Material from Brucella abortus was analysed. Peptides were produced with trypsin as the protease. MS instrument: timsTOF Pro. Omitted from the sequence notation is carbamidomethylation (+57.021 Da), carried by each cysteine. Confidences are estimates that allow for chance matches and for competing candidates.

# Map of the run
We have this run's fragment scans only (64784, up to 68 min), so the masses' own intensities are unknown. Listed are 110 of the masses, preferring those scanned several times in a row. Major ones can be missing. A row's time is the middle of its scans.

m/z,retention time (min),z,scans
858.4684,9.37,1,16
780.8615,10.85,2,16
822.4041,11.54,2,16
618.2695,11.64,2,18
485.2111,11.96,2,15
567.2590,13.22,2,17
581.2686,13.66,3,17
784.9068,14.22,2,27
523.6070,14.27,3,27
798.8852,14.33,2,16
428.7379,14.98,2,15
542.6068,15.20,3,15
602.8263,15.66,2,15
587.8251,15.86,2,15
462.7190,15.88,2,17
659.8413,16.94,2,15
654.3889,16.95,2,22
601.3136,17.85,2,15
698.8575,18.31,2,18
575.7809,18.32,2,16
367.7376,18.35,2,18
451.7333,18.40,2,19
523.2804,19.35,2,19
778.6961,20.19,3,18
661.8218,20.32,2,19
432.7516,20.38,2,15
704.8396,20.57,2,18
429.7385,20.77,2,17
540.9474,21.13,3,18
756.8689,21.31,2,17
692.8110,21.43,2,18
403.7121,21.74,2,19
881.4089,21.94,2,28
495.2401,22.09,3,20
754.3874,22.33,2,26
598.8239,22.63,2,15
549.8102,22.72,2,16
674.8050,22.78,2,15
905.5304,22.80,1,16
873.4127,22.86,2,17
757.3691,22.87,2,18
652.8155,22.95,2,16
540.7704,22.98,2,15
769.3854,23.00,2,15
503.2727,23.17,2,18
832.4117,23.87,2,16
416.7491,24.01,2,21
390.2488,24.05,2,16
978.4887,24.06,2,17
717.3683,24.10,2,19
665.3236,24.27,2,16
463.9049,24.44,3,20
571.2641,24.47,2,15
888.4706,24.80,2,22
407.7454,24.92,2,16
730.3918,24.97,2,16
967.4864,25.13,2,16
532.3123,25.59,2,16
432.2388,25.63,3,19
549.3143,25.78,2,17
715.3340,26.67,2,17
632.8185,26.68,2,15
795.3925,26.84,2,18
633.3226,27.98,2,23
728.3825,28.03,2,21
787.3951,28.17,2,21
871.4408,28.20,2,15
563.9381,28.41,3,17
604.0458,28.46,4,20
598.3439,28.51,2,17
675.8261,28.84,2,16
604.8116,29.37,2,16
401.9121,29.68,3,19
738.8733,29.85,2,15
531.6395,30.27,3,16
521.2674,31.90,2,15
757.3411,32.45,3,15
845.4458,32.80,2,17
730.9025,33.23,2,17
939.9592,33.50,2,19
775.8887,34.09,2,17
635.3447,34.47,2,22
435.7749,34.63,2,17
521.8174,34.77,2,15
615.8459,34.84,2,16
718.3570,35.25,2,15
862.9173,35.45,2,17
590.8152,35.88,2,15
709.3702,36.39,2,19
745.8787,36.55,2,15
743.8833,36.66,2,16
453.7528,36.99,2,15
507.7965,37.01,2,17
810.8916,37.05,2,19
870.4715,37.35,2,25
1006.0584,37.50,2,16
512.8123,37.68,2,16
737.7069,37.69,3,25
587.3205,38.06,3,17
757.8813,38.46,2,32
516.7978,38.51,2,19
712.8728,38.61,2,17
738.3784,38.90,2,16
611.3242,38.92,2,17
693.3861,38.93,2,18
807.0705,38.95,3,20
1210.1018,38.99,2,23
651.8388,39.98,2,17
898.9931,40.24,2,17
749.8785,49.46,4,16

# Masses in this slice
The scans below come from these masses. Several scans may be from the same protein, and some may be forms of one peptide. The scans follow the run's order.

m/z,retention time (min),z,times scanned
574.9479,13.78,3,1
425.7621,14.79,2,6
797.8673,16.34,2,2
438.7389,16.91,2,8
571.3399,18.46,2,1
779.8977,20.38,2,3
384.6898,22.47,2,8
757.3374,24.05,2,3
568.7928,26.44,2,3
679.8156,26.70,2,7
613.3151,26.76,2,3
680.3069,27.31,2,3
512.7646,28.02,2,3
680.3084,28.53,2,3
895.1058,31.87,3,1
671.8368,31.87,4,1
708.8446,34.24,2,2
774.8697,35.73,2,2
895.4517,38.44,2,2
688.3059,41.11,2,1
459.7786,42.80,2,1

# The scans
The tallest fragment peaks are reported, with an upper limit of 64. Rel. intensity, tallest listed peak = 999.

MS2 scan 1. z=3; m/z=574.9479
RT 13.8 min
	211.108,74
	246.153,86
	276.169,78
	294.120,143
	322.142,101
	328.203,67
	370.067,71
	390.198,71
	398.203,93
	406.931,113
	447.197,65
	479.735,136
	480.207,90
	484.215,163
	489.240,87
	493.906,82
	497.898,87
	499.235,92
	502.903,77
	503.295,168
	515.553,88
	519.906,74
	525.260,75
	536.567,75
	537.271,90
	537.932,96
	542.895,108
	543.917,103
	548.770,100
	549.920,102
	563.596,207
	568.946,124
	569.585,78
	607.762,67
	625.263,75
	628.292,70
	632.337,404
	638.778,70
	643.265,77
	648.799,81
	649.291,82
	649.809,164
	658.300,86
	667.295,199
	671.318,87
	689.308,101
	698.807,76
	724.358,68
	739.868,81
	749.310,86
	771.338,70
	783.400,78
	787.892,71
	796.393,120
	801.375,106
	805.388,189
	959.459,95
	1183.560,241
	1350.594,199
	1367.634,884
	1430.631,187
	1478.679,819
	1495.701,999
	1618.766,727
Possible peptides:
- NLQANSHYYEEARK 99%
Explained peaks: 211.11 b2-NH3, 328.20 a3, 398.20 y6^2+, 479.74 y7^2+, 499.24 y12^3+, 503.30 y4, 568.95 precursor-H2O^3+, 632.34 y5, 648.80 y10^2+, 1350.59 y11-NH3, 1367.63 y11, 1478.68 y12-NH3, 1495.70 y12

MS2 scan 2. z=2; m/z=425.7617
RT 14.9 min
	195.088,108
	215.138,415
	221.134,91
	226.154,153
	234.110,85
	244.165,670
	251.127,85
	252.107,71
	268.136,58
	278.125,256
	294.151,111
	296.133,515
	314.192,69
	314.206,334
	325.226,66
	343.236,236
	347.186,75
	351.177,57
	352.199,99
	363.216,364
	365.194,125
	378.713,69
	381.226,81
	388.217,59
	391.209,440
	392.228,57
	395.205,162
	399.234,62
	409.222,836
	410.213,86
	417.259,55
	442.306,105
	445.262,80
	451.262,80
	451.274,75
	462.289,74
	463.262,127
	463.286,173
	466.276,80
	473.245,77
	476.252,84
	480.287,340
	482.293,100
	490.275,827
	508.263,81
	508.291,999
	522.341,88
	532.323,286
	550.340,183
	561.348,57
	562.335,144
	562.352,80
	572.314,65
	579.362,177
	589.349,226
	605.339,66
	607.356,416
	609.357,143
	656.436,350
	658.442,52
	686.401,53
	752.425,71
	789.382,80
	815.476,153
Possible peptides:
- GHTLVVPK 99%
Explained peaks: 195.09 b2, 215.14 internal TL, 226.15 y2-H2O, 244.17 y2, 268.14 a3, 278.13 b3-H2O, 296.13 b3, 314.21 internal TLV, 325.23 y3-H2O, 343.24 y3, 352.20 internal HTL, 381.23 a4, 391.21 b4-H2O, 409.22 b4, 442.31 y4, 490.28 b5-H2O, 508.29 b5, 579.36 a6, 589.35 b6-H2O, 607.36 b6, 656.44 y6, 686.40 b7-H2O

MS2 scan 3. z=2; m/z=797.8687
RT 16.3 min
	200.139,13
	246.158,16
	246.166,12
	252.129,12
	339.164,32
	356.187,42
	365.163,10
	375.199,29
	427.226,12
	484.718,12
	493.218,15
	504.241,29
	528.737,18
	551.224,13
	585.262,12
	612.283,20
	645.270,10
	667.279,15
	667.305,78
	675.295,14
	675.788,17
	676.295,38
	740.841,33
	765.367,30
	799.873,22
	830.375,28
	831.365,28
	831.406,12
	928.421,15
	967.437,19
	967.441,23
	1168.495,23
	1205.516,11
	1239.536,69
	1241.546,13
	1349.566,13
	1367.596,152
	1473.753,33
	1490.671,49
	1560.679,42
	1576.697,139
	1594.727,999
Relative to scan 1, the neutral mass is about 128.10 Da lighter. Moved by the same mass: that scan's y4 to 375.20 (y3 here), y5 to 504.24 (y4 here), y11 to 1239.54 (y10 here), y12 to 1367.60 (y11 here).
Possible peptides:
- NLQANSHYYEEAR 99%
Explained peaks: 200.14 a2, 246.16 y2, 339.16 b3-NH3, 356.19 b3, 375.20 y3, 427.23 b4, 504.24 y4, 551.22 internal SHYY, 667.31 y5, 675.30 b11^2+, 675.79 y11-NH3^2+, 740.84 y12^2+, 765.37 b7, 830.38 y6, 928.42 b8, 967.44 y7, 1168.50 y9, 1239.54 y10, 1349.57 b11, 1367.60 y11, 1594.73 precursor

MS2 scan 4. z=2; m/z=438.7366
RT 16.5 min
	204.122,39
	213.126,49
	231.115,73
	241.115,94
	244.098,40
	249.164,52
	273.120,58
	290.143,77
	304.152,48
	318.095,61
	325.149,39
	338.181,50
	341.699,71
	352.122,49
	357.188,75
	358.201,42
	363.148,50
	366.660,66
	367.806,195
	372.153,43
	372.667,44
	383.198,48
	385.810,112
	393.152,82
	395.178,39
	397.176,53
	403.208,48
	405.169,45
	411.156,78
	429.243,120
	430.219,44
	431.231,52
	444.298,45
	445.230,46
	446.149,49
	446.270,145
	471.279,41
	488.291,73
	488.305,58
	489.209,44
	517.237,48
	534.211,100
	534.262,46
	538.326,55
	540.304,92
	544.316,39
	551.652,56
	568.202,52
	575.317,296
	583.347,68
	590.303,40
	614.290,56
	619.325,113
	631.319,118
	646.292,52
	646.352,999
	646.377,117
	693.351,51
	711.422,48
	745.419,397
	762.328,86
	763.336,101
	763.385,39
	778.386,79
Possible peptides:
- MVAEGITR 98%
Explained peaks: 231.12 b2, 429.24 y4-NH3, 430.22 precursor-NH3^2+, 446.27 y4, 575.32 y5, 646.35 y6, 745.42 y7

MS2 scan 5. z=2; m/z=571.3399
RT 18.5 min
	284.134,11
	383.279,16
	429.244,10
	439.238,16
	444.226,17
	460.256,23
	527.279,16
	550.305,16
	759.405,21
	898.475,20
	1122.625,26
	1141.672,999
Possible peptides:
- ILRGEIPSTR 60%
Explained peaks: 383.28 b3, 460.26 y4, 759.41 y7, 898.48 y8-NH3, 1141.67 precursor

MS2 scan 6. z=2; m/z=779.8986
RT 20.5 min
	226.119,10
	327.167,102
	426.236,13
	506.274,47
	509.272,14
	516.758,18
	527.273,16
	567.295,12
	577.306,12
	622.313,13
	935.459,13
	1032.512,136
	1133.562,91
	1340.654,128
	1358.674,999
Possible peptides:
- TVPQTPQTEAPAYR 90%
Explained peaks: 226.12 internal PQ, 327.17 internal PQT, 426.24 b4, 506.27 y4, 509.27 b5-H2O, 516.76 y9^2+, 577.31 y5, 622.31 y11-H2O^2+, 935.46 y8, 1032.51 y9, 1133.56 y10, 1340.65 y12-H2O, 1358.67 y12

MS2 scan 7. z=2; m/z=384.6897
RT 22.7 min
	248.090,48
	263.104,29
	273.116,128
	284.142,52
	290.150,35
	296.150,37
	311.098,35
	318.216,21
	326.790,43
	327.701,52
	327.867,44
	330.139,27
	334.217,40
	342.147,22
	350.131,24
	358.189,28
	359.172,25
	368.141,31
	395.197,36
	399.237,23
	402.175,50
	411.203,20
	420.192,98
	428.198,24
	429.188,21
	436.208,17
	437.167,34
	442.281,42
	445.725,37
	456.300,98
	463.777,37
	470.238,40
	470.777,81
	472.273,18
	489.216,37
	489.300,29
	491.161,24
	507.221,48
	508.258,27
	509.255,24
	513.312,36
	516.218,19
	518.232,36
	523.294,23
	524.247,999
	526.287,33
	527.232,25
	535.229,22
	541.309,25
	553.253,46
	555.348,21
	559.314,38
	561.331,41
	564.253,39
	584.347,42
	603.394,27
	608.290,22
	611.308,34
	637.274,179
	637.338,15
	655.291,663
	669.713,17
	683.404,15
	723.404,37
Possible peptides: unassigned

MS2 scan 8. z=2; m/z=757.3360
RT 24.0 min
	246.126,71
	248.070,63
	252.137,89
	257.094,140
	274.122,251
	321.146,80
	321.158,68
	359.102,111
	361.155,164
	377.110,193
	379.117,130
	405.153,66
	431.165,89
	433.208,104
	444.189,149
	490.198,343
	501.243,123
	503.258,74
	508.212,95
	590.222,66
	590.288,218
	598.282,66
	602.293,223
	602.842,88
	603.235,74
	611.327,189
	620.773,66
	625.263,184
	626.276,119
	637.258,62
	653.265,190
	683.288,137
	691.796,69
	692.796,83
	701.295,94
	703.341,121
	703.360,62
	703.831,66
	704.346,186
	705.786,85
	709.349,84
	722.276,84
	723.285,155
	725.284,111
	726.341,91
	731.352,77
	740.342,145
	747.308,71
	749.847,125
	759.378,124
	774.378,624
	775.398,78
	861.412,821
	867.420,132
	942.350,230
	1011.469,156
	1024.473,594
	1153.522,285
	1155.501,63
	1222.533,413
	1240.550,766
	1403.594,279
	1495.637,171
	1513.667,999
Possible peptides:
- LCSEYSATTYYR 99%
Explained peaks: 246.13 a2, 248.07 internal CS, 274.12 b2, 321.16 y2-NH3, 359.10 internal CSE-H2O, 361.16 b3, 377.11 internal CSE, 490.20 b4, 501.24 y3, 602.29 y4, 620.77 y10^2+, 625.26 a5, 653.27 b5, 691.80 y11-H2O^2+, 703.34 y5, 722.28 b6-H2O, 774.38 y6, 861.41 y7, 1024.47 y8, 1153.52 y9, 1222.53 y10-H2O, 1240.55 y10, 1513.67 precursor

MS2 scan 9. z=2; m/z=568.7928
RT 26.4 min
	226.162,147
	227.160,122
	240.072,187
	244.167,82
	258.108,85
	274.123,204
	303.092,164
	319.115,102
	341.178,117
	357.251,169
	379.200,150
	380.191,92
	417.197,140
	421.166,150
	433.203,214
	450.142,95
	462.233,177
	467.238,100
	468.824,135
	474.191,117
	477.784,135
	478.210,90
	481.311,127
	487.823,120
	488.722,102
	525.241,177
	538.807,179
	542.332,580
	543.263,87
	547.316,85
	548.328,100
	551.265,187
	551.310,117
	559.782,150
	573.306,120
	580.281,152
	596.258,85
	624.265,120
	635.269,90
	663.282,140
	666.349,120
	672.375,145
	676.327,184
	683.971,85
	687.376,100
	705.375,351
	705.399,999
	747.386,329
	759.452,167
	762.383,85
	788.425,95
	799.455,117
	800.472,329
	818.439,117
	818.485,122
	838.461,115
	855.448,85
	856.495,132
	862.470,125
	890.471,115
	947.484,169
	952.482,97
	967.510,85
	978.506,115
Possible peptides: not identified

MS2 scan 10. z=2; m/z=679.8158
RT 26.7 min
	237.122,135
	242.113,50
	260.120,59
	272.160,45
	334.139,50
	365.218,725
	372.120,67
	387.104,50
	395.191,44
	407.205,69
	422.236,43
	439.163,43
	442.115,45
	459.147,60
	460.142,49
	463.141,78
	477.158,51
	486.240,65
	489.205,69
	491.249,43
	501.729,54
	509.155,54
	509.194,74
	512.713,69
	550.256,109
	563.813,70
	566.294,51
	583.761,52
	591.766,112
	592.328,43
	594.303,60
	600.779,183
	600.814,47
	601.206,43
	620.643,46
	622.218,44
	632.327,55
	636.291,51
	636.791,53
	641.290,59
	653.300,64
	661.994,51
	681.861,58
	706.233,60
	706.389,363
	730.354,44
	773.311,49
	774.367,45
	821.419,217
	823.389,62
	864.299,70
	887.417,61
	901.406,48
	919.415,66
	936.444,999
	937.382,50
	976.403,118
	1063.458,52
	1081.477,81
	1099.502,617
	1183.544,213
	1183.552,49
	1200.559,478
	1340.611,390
Possible peptides:
- SATYDDNNIFAK 99%
Explained peaks: 242.11 b3-H2O, 260.12 b3, 365.22 y3, 459.15 internal DDNN, 550.26 y9^2+, 591.77 y10-H2O^2+, 600.78 y10^2+, 636.29 y11^2+, 636.79 y11^2+ 13C, 706.39 y6, 821.42 y7, 864.30 b8-NH3, 919.42 y8-NH3, 936.44 y8, 976.40 b9-H2O, 1081.48 y9-H2O, 1099.50 y9, 1183.54 y10-NH3, 1200.56 y10

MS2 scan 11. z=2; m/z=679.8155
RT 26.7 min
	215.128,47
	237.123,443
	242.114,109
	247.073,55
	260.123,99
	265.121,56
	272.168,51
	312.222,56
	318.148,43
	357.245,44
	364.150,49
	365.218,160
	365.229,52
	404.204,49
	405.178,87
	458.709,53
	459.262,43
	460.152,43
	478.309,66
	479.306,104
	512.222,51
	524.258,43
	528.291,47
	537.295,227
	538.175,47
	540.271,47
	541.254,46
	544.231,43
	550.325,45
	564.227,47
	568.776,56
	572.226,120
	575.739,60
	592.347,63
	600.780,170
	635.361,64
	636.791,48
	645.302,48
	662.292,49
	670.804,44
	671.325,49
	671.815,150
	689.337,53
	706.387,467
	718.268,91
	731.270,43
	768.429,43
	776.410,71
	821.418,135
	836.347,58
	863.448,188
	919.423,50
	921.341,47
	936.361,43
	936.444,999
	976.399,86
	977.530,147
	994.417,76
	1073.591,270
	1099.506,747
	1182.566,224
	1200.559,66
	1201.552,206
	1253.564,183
Same precursor as scan 10 and at about the same time. Recurring here: scan 10's b3, y3, y6, y7, y8, y9, y10 and y10^2+.
Possible peptides:
- SATYDDNNIFAK 99%
Explained peaks: 237.12 internal TY-CO, 242.11 b3-H2O, 260.12 b3, 265.12 internal TY, 365.22 y3, 405.18 b4-H2O, 478.31 y4, 541.25 y9-H2O^2+, 592.35 y5, 600.78 y10^2+, 670.80 precursor-H2O^2+, 706.39 y6, 821.42 y7, 919.42 y8-NH3, 936.44 y8, 976.40 b9-H2O, 994.42 b9, 1099.51 y9, 1182.57 y10-H2O, 1200.56 y10, 1253.56 y11-H2O

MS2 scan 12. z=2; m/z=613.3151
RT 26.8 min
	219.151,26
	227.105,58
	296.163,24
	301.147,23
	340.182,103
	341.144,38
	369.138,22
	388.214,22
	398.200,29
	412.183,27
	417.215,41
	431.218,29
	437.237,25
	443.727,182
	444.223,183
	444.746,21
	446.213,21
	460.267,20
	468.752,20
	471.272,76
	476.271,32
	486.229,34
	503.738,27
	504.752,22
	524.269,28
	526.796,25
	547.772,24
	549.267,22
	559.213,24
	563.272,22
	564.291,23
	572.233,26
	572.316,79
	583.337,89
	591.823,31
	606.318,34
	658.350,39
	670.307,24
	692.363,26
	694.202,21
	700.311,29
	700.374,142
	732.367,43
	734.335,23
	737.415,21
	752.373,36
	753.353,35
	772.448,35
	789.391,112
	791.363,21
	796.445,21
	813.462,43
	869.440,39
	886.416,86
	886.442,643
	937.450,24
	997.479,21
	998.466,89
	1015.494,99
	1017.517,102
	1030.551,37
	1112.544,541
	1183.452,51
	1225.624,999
Possible peptides:
- IPEPGGEAWAAK 99%
Explained peaks: 340.18 b3, 341.14 internal EPGG, 412.18 internal PGGEA, 437.24 b4, 443.73 y9^2+, 547.77 y11-H2O^2+, 732.37 y7, 789.39 y8, 886.44 y9, 937.45 b9, 997.48 y10-H2O, 998.47 y10-NH3, 1015.49 y10, 1112.54 y11, 1225.62 precursor

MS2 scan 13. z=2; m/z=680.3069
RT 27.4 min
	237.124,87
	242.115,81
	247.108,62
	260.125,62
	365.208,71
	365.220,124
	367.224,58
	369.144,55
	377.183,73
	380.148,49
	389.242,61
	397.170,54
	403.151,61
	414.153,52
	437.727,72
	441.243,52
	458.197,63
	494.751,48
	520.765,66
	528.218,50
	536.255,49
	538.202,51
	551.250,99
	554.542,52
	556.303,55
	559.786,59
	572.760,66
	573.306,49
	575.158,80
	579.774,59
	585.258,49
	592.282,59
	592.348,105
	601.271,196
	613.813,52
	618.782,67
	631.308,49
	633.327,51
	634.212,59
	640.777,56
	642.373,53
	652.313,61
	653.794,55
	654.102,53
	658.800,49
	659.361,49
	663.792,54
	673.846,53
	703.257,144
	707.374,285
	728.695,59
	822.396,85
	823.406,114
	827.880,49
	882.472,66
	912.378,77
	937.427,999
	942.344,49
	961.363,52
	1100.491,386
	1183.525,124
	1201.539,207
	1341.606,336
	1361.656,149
Compared with scan 10, the neutral mass is about 0.98 Da heavier. Recurring here: scan 10's b3 and y3. Moved by the same mass: scan 10's y6 to 707.37, y7 to 822.40, y8 to 937.43, y9 to 1100.49, y10 to 1201.54.
Possible peptides:
- SATYDDN(deam)NIFAK 95%
- SATYDDNN(deam)IFAK 5%
These differ only in where the modification sits.
Explained peaks for the first candidate: 242.12 b3-H2O, 260.13 b3, 365.22 y3, 380.15 internal TYD, 592.35 y5, 601.27 y10^2+, 707.37 y6, 822.40 y7, 937.43 y8, 1100.49 y9, 1183.53 y10-H2O, 1201.54 y10

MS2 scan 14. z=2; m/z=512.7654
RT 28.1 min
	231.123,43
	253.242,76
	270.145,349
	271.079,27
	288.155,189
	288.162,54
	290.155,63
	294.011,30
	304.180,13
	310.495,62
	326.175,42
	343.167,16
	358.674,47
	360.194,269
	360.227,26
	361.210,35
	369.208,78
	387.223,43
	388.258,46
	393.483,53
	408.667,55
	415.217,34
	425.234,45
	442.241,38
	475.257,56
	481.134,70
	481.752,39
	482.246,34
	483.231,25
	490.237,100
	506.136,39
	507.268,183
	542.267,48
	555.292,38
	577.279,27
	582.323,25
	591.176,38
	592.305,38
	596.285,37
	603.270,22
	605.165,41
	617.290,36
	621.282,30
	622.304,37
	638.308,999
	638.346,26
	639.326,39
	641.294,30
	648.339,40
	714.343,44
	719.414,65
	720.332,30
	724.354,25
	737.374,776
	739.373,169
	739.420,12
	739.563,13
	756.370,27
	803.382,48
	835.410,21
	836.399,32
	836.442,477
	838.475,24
Possible peptides:
- STVVMFGGAR 99%
Explained peaks: 270.15 b3-H2O, 288.16 b3, 369.21 b4-H2O, 387.22 b4, 490.24 y5-NH3, 507.27 y5, 621.28 y6-NH3, 638.31 y6, 737.37 y7, 836.44 y8

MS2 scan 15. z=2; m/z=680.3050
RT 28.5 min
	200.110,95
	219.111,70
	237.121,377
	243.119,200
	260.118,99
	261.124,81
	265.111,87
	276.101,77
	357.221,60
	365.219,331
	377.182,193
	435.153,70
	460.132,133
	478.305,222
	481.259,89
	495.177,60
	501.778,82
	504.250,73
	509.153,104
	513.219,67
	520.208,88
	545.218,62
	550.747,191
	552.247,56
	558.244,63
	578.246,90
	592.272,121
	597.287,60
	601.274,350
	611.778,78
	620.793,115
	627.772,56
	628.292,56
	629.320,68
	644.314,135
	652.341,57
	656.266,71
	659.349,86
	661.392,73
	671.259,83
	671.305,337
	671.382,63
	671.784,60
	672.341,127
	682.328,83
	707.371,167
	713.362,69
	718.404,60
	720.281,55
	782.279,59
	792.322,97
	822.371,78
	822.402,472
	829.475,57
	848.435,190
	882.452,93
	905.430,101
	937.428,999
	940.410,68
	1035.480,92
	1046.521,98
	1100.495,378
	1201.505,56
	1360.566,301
Same precursor as scan 13. A modification may sit on another residue here, which would move the fragments between the two sites. The peaks in common include that scan's y3, y6, y7, y8, y9 and y10^2+.
Possible peptides:
- SATYDDNN(deam)IFAK 65%
- SATYDDN(deam)NIFAK 35%
These differ only in where the modification sits.
Explained peaks for the first candidate: 219.11 internal FA, 365.22 y3, 460.13 internal DDNN(deam), 478.31 y4, 495.18 internal TYDD, 520.21 b5-H2O, 550.75 y9^2+, 592.27 y10-H2O^2+, 601.27 y10^2+, 671.31 precursor-H2O^2+, 671.78 precursor-NH3^2+, 707.37 y6, 822.40 y7, 937.43 y8, 1100.50 y9

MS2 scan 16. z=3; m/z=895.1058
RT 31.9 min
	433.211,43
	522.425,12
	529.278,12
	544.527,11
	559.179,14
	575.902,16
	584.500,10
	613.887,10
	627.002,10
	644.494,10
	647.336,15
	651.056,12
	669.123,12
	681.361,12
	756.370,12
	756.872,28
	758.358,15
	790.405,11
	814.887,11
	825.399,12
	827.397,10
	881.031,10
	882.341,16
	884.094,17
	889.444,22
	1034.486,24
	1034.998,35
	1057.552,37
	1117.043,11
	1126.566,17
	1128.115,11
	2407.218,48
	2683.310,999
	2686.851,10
Possible peptides:
- FEGVALKPHSGQMEDPAVLSENAEK 60%
Explained peaks: 433.21 b4, 529.28 y10^2+, 756.37 b14^2+, 790.41 y7, 889.44 precursor-NH3^3+, 1057.55 y10, 1117.04 y21-H2O^2+, 2407.22 y23, 2683.31 precursor

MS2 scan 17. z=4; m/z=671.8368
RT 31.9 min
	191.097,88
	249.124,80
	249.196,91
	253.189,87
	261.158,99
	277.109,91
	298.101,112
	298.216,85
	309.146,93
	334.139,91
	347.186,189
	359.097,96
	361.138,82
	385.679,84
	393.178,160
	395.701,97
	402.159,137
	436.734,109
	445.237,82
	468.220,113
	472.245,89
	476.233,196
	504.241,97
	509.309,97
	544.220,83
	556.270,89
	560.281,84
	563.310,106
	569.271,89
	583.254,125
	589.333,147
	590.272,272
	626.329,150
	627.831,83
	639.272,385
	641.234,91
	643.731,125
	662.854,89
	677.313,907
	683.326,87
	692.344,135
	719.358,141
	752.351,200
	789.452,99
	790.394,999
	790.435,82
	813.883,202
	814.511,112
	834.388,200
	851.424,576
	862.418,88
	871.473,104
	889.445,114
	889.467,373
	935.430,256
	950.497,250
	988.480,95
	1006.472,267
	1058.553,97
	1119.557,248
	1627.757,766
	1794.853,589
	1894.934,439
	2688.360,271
Possible peptides:
- FEGVALKPHSGQMEDPAVLSENAEK at M+1 90%
Explained peaks: 249.12 a2, 334.14 b3, 347.19 y3, 395.70 y7^2+, 402.16 internal SENA, 445.24 y8^2+, 472.25 y9-NH3^2+, 504.24 b5, 590.27 y5, 626.33 b12^2+, 677.31 y6, 683.33 b13-NH3^2+, 790.39 y7, 813.88 b15^2+, 862.42 b16^2+, 889.47 y8, 1794.85 b17

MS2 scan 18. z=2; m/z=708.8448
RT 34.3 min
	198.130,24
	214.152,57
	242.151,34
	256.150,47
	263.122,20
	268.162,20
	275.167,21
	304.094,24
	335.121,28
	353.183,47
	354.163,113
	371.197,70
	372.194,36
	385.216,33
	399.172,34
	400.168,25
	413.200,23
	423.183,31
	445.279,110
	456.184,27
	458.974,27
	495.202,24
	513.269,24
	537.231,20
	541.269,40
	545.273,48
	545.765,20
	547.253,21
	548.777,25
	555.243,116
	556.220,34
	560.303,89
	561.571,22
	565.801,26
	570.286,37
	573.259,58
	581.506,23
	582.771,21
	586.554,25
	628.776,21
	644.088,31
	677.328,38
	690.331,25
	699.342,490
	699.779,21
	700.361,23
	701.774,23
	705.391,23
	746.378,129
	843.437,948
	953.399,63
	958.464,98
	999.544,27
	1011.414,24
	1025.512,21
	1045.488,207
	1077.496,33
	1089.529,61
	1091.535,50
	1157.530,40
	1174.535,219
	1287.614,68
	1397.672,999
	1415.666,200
Possible peptides: no confident match
Part of the spectrum fits: QLESDPWDGIGAK [z=2] - 242.15 b2, 445.28 y5, 560.30 y6, 746.38 y7, 843.44 y8, 958.46 y9, 1045.49 y10, 1174.54 y11, 1287.61 y12

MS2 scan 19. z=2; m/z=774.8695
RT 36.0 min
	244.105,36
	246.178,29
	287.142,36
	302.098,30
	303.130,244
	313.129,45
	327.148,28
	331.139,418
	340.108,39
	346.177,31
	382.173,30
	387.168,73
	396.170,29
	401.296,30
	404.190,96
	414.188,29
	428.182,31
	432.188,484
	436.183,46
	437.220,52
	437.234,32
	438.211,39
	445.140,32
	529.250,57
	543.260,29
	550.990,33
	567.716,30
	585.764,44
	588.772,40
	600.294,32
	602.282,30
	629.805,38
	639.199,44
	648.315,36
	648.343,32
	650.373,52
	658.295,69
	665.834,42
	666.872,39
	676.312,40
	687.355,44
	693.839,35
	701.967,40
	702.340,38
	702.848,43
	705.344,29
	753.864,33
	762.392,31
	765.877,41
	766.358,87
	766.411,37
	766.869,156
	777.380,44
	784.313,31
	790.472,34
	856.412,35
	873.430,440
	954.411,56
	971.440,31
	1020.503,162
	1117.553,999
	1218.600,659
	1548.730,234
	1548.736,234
Possible peptides:
- SGWTPFPNSEEAVK 90%
Explained peaks: 246.18 y2, 313.13 b3-H2O, 331.14 b3, 346.18 internal TPF, 432.19 b4, 437.22 y8^2+, 529.25 b5, 543.26 internal PFPNS, 648.32 a6, 658.30 b6-H2O, 676.31 b6, 693.84 y12-H2O^2+, 702.85 y12^2+, 765.88 precursor-H2O^2+, 766.36 precursor-NH3^2+, 856.41 y8-NH3, 873.43 y8, 1020.50 y9, 1117.55 y10, 1218.60 y11, 1548.74 precursor

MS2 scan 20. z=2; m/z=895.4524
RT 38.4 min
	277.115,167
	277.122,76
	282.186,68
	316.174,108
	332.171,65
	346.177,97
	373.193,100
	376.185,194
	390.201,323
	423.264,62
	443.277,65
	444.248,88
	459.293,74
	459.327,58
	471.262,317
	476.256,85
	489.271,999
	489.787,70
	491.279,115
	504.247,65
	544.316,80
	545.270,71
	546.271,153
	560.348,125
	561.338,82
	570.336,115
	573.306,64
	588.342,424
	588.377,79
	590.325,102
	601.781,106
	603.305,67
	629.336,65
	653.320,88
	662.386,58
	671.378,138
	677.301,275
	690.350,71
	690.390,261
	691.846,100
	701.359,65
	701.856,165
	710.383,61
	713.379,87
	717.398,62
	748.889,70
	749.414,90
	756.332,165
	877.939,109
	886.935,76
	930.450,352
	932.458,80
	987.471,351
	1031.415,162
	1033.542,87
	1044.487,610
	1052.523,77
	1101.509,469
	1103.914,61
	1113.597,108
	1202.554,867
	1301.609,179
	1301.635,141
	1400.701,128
Possible peptides:
- EFIVVTGGGPGVMEAGNR 99%
Explained peaks: 277.12 b2, 346.18 y3, 390.20 b3, 459.29 internal FIVV, 471.26 b4-H2O, 489.27 b4, 546.27 y5, 560.35 a5, 570.34 b5-H2O, 588.34 b5, 601.78 y13^2+, 671.38 b6-H2O, 677.30 y6, 691.85 y15-H2O^2+, 748.89 y16-NH3^2+, 886.94 precursor-NH3^2+, 930.45 y9, 987.47 y10, 1044.49 y11, 1101.51 y12, 1113.60 b12, 1202.55 y13, 1301.64 y14, 1400.70 y15

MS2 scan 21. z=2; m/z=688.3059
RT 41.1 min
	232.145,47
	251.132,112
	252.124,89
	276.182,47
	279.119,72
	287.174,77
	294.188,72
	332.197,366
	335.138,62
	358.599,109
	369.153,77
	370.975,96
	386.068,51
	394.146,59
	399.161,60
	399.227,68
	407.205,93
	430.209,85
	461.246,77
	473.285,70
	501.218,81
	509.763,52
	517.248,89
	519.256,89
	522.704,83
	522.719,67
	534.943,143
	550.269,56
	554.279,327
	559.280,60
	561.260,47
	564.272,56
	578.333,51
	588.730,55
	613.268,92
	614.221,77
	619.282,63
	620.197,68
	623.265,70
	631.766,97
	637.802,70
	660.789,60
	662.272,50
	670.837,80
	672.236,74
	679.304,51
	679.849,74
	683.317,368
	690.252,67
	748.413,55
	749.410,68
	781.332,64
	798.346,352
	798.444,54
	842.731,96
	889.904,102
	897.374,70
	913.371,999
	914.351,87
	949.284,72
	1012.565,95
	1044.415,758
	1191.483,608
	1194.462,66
Possible peptides:
- LAFMDDEFMTR 99%
Explained peaks: 332.20 b3, 394.15 internal FMD, 407.21 y3, 522.70 y8^2+, 554.28 y4, 631.77 y10^2+, 679.30 precursor-H2O^2+, 683.32 y5, 798.35 y6, 913.37 y7, 1044.42 y8, 1191.48 y9

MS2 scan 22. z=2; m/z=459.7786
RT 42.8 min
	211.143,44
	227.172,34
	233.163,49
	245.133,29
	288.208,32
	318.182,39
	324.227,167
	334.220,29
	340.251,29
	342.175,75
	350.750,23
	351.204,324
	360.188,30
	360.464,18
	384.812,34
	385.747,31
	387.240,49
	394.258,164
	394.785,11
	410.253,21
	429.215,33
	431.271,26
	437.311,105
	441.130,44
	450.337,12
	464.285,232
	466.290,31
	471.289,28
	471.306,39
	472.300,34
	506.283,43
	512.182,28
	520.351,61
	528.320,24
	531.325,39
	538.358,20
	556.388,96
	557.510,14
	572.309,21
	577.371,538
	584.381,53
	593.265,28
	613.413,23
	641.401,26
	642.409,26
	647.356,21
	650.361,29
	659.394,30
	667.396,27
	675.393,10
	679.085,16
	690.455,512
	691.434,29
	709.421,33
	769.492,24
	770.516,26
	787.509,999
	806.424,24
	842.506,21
Possible peptides:
- MPLILFGK 99%
Explained peaks: 211.14 internal PL, 318.18 internal LFG, 324.23 internal PLI, 351.20 y3, 385.75 y7-NH3^2+, 394.26 y7^2+, 437.31 internal PLIL, 464.29 y4, 577.37 y5, 584.38 internal PLILF, 641.40 internal PLILFG, 690.46 y6, 787.51 y7

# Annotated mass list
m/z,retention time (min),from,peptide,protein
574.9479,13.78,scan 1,NLQANSHYYEEARK,AMP nucleosidase (Q576T6)
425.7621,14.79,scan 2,GHTLVVPK,HIT family protein (Q57CX1)
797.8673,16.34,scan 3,NLQANSHYYEEAR,AMP nucleosidase (Q576T6)
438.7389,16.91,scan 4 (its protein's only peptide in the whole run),MVAEGITR,cobH (rests on one peptide)
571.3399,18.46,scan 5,ILRGEIPSTR (uncertain),"HIT family protein (Q57CX1), if the peptide is right"
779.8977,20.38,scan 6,TVPQTPQTEAPAYR,AMP nucleosidase (Q576T6)
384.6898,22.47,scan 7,unassigned,-
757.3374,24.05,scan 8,LCSEYSATTYYR,AMP nucleosidase (Q576T6)
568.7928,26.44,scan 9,unassigned,-
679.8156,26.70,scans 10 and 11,SATYDDNNIFAK,HIT family protein (Q57CX1)
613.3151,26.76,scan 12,IPEPGGEAWAAK,AMP nucleosidase (Q576T6)
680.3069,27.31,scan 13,SATYDDN(deam)NIFAK (site uncertain),HIT family protein (Q57CX1)
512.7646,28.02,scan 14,STVVMFGGAR,AMP nucleosidase (Q576T6)
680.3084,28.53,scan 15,SATYDDNN(deam)IFAK (site uncertain),HIT family protein (Q57CX1)
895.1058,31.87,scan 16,FEGVALKPHSGQMEDPAVLSENAEK (uncertain),"HIT family protein (Q57CX1), if the peptide is right"
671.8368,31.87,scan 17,FEGVALKPHSGQMEDPAVLSENAEK at M+1,HIT family protein (Q57CX1)
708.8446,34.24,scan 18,unassigned,-
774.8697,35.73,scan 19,SGWTPFPNSEEAVK,AMP nucleosidase (Q576T6)
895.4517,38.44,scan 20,EFIVVTGGGPGVMEAGNR,AMP nucleosidase (Q576T6)
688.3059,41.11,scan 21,LAFMDDEFMTR,AMP nucleosidase (Q576T6)
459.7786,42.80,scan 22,MPLILFGK,AMP nucleosidase (Q576T6)

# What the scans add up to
- Scans 1, 3, 6, 8, 12, 14, 19, 20, 21 and 22: 10 peptides of AMP nucleosidase (BruAb2_0967, Q576T6). These scans cover residues 4-17, 21-45, 71-92, 99-112, 116-145 and 224-231 of its 276 residues.
- Scans 2, 10, 11, 13, 15 and 17: 3 peptides of HIT family protein (BruAb1_1174, Q57CX1). These scans cover residues 2-13, 42-49 and 111-135 of its 140 residues. Scans 5 and 16 may belong here too.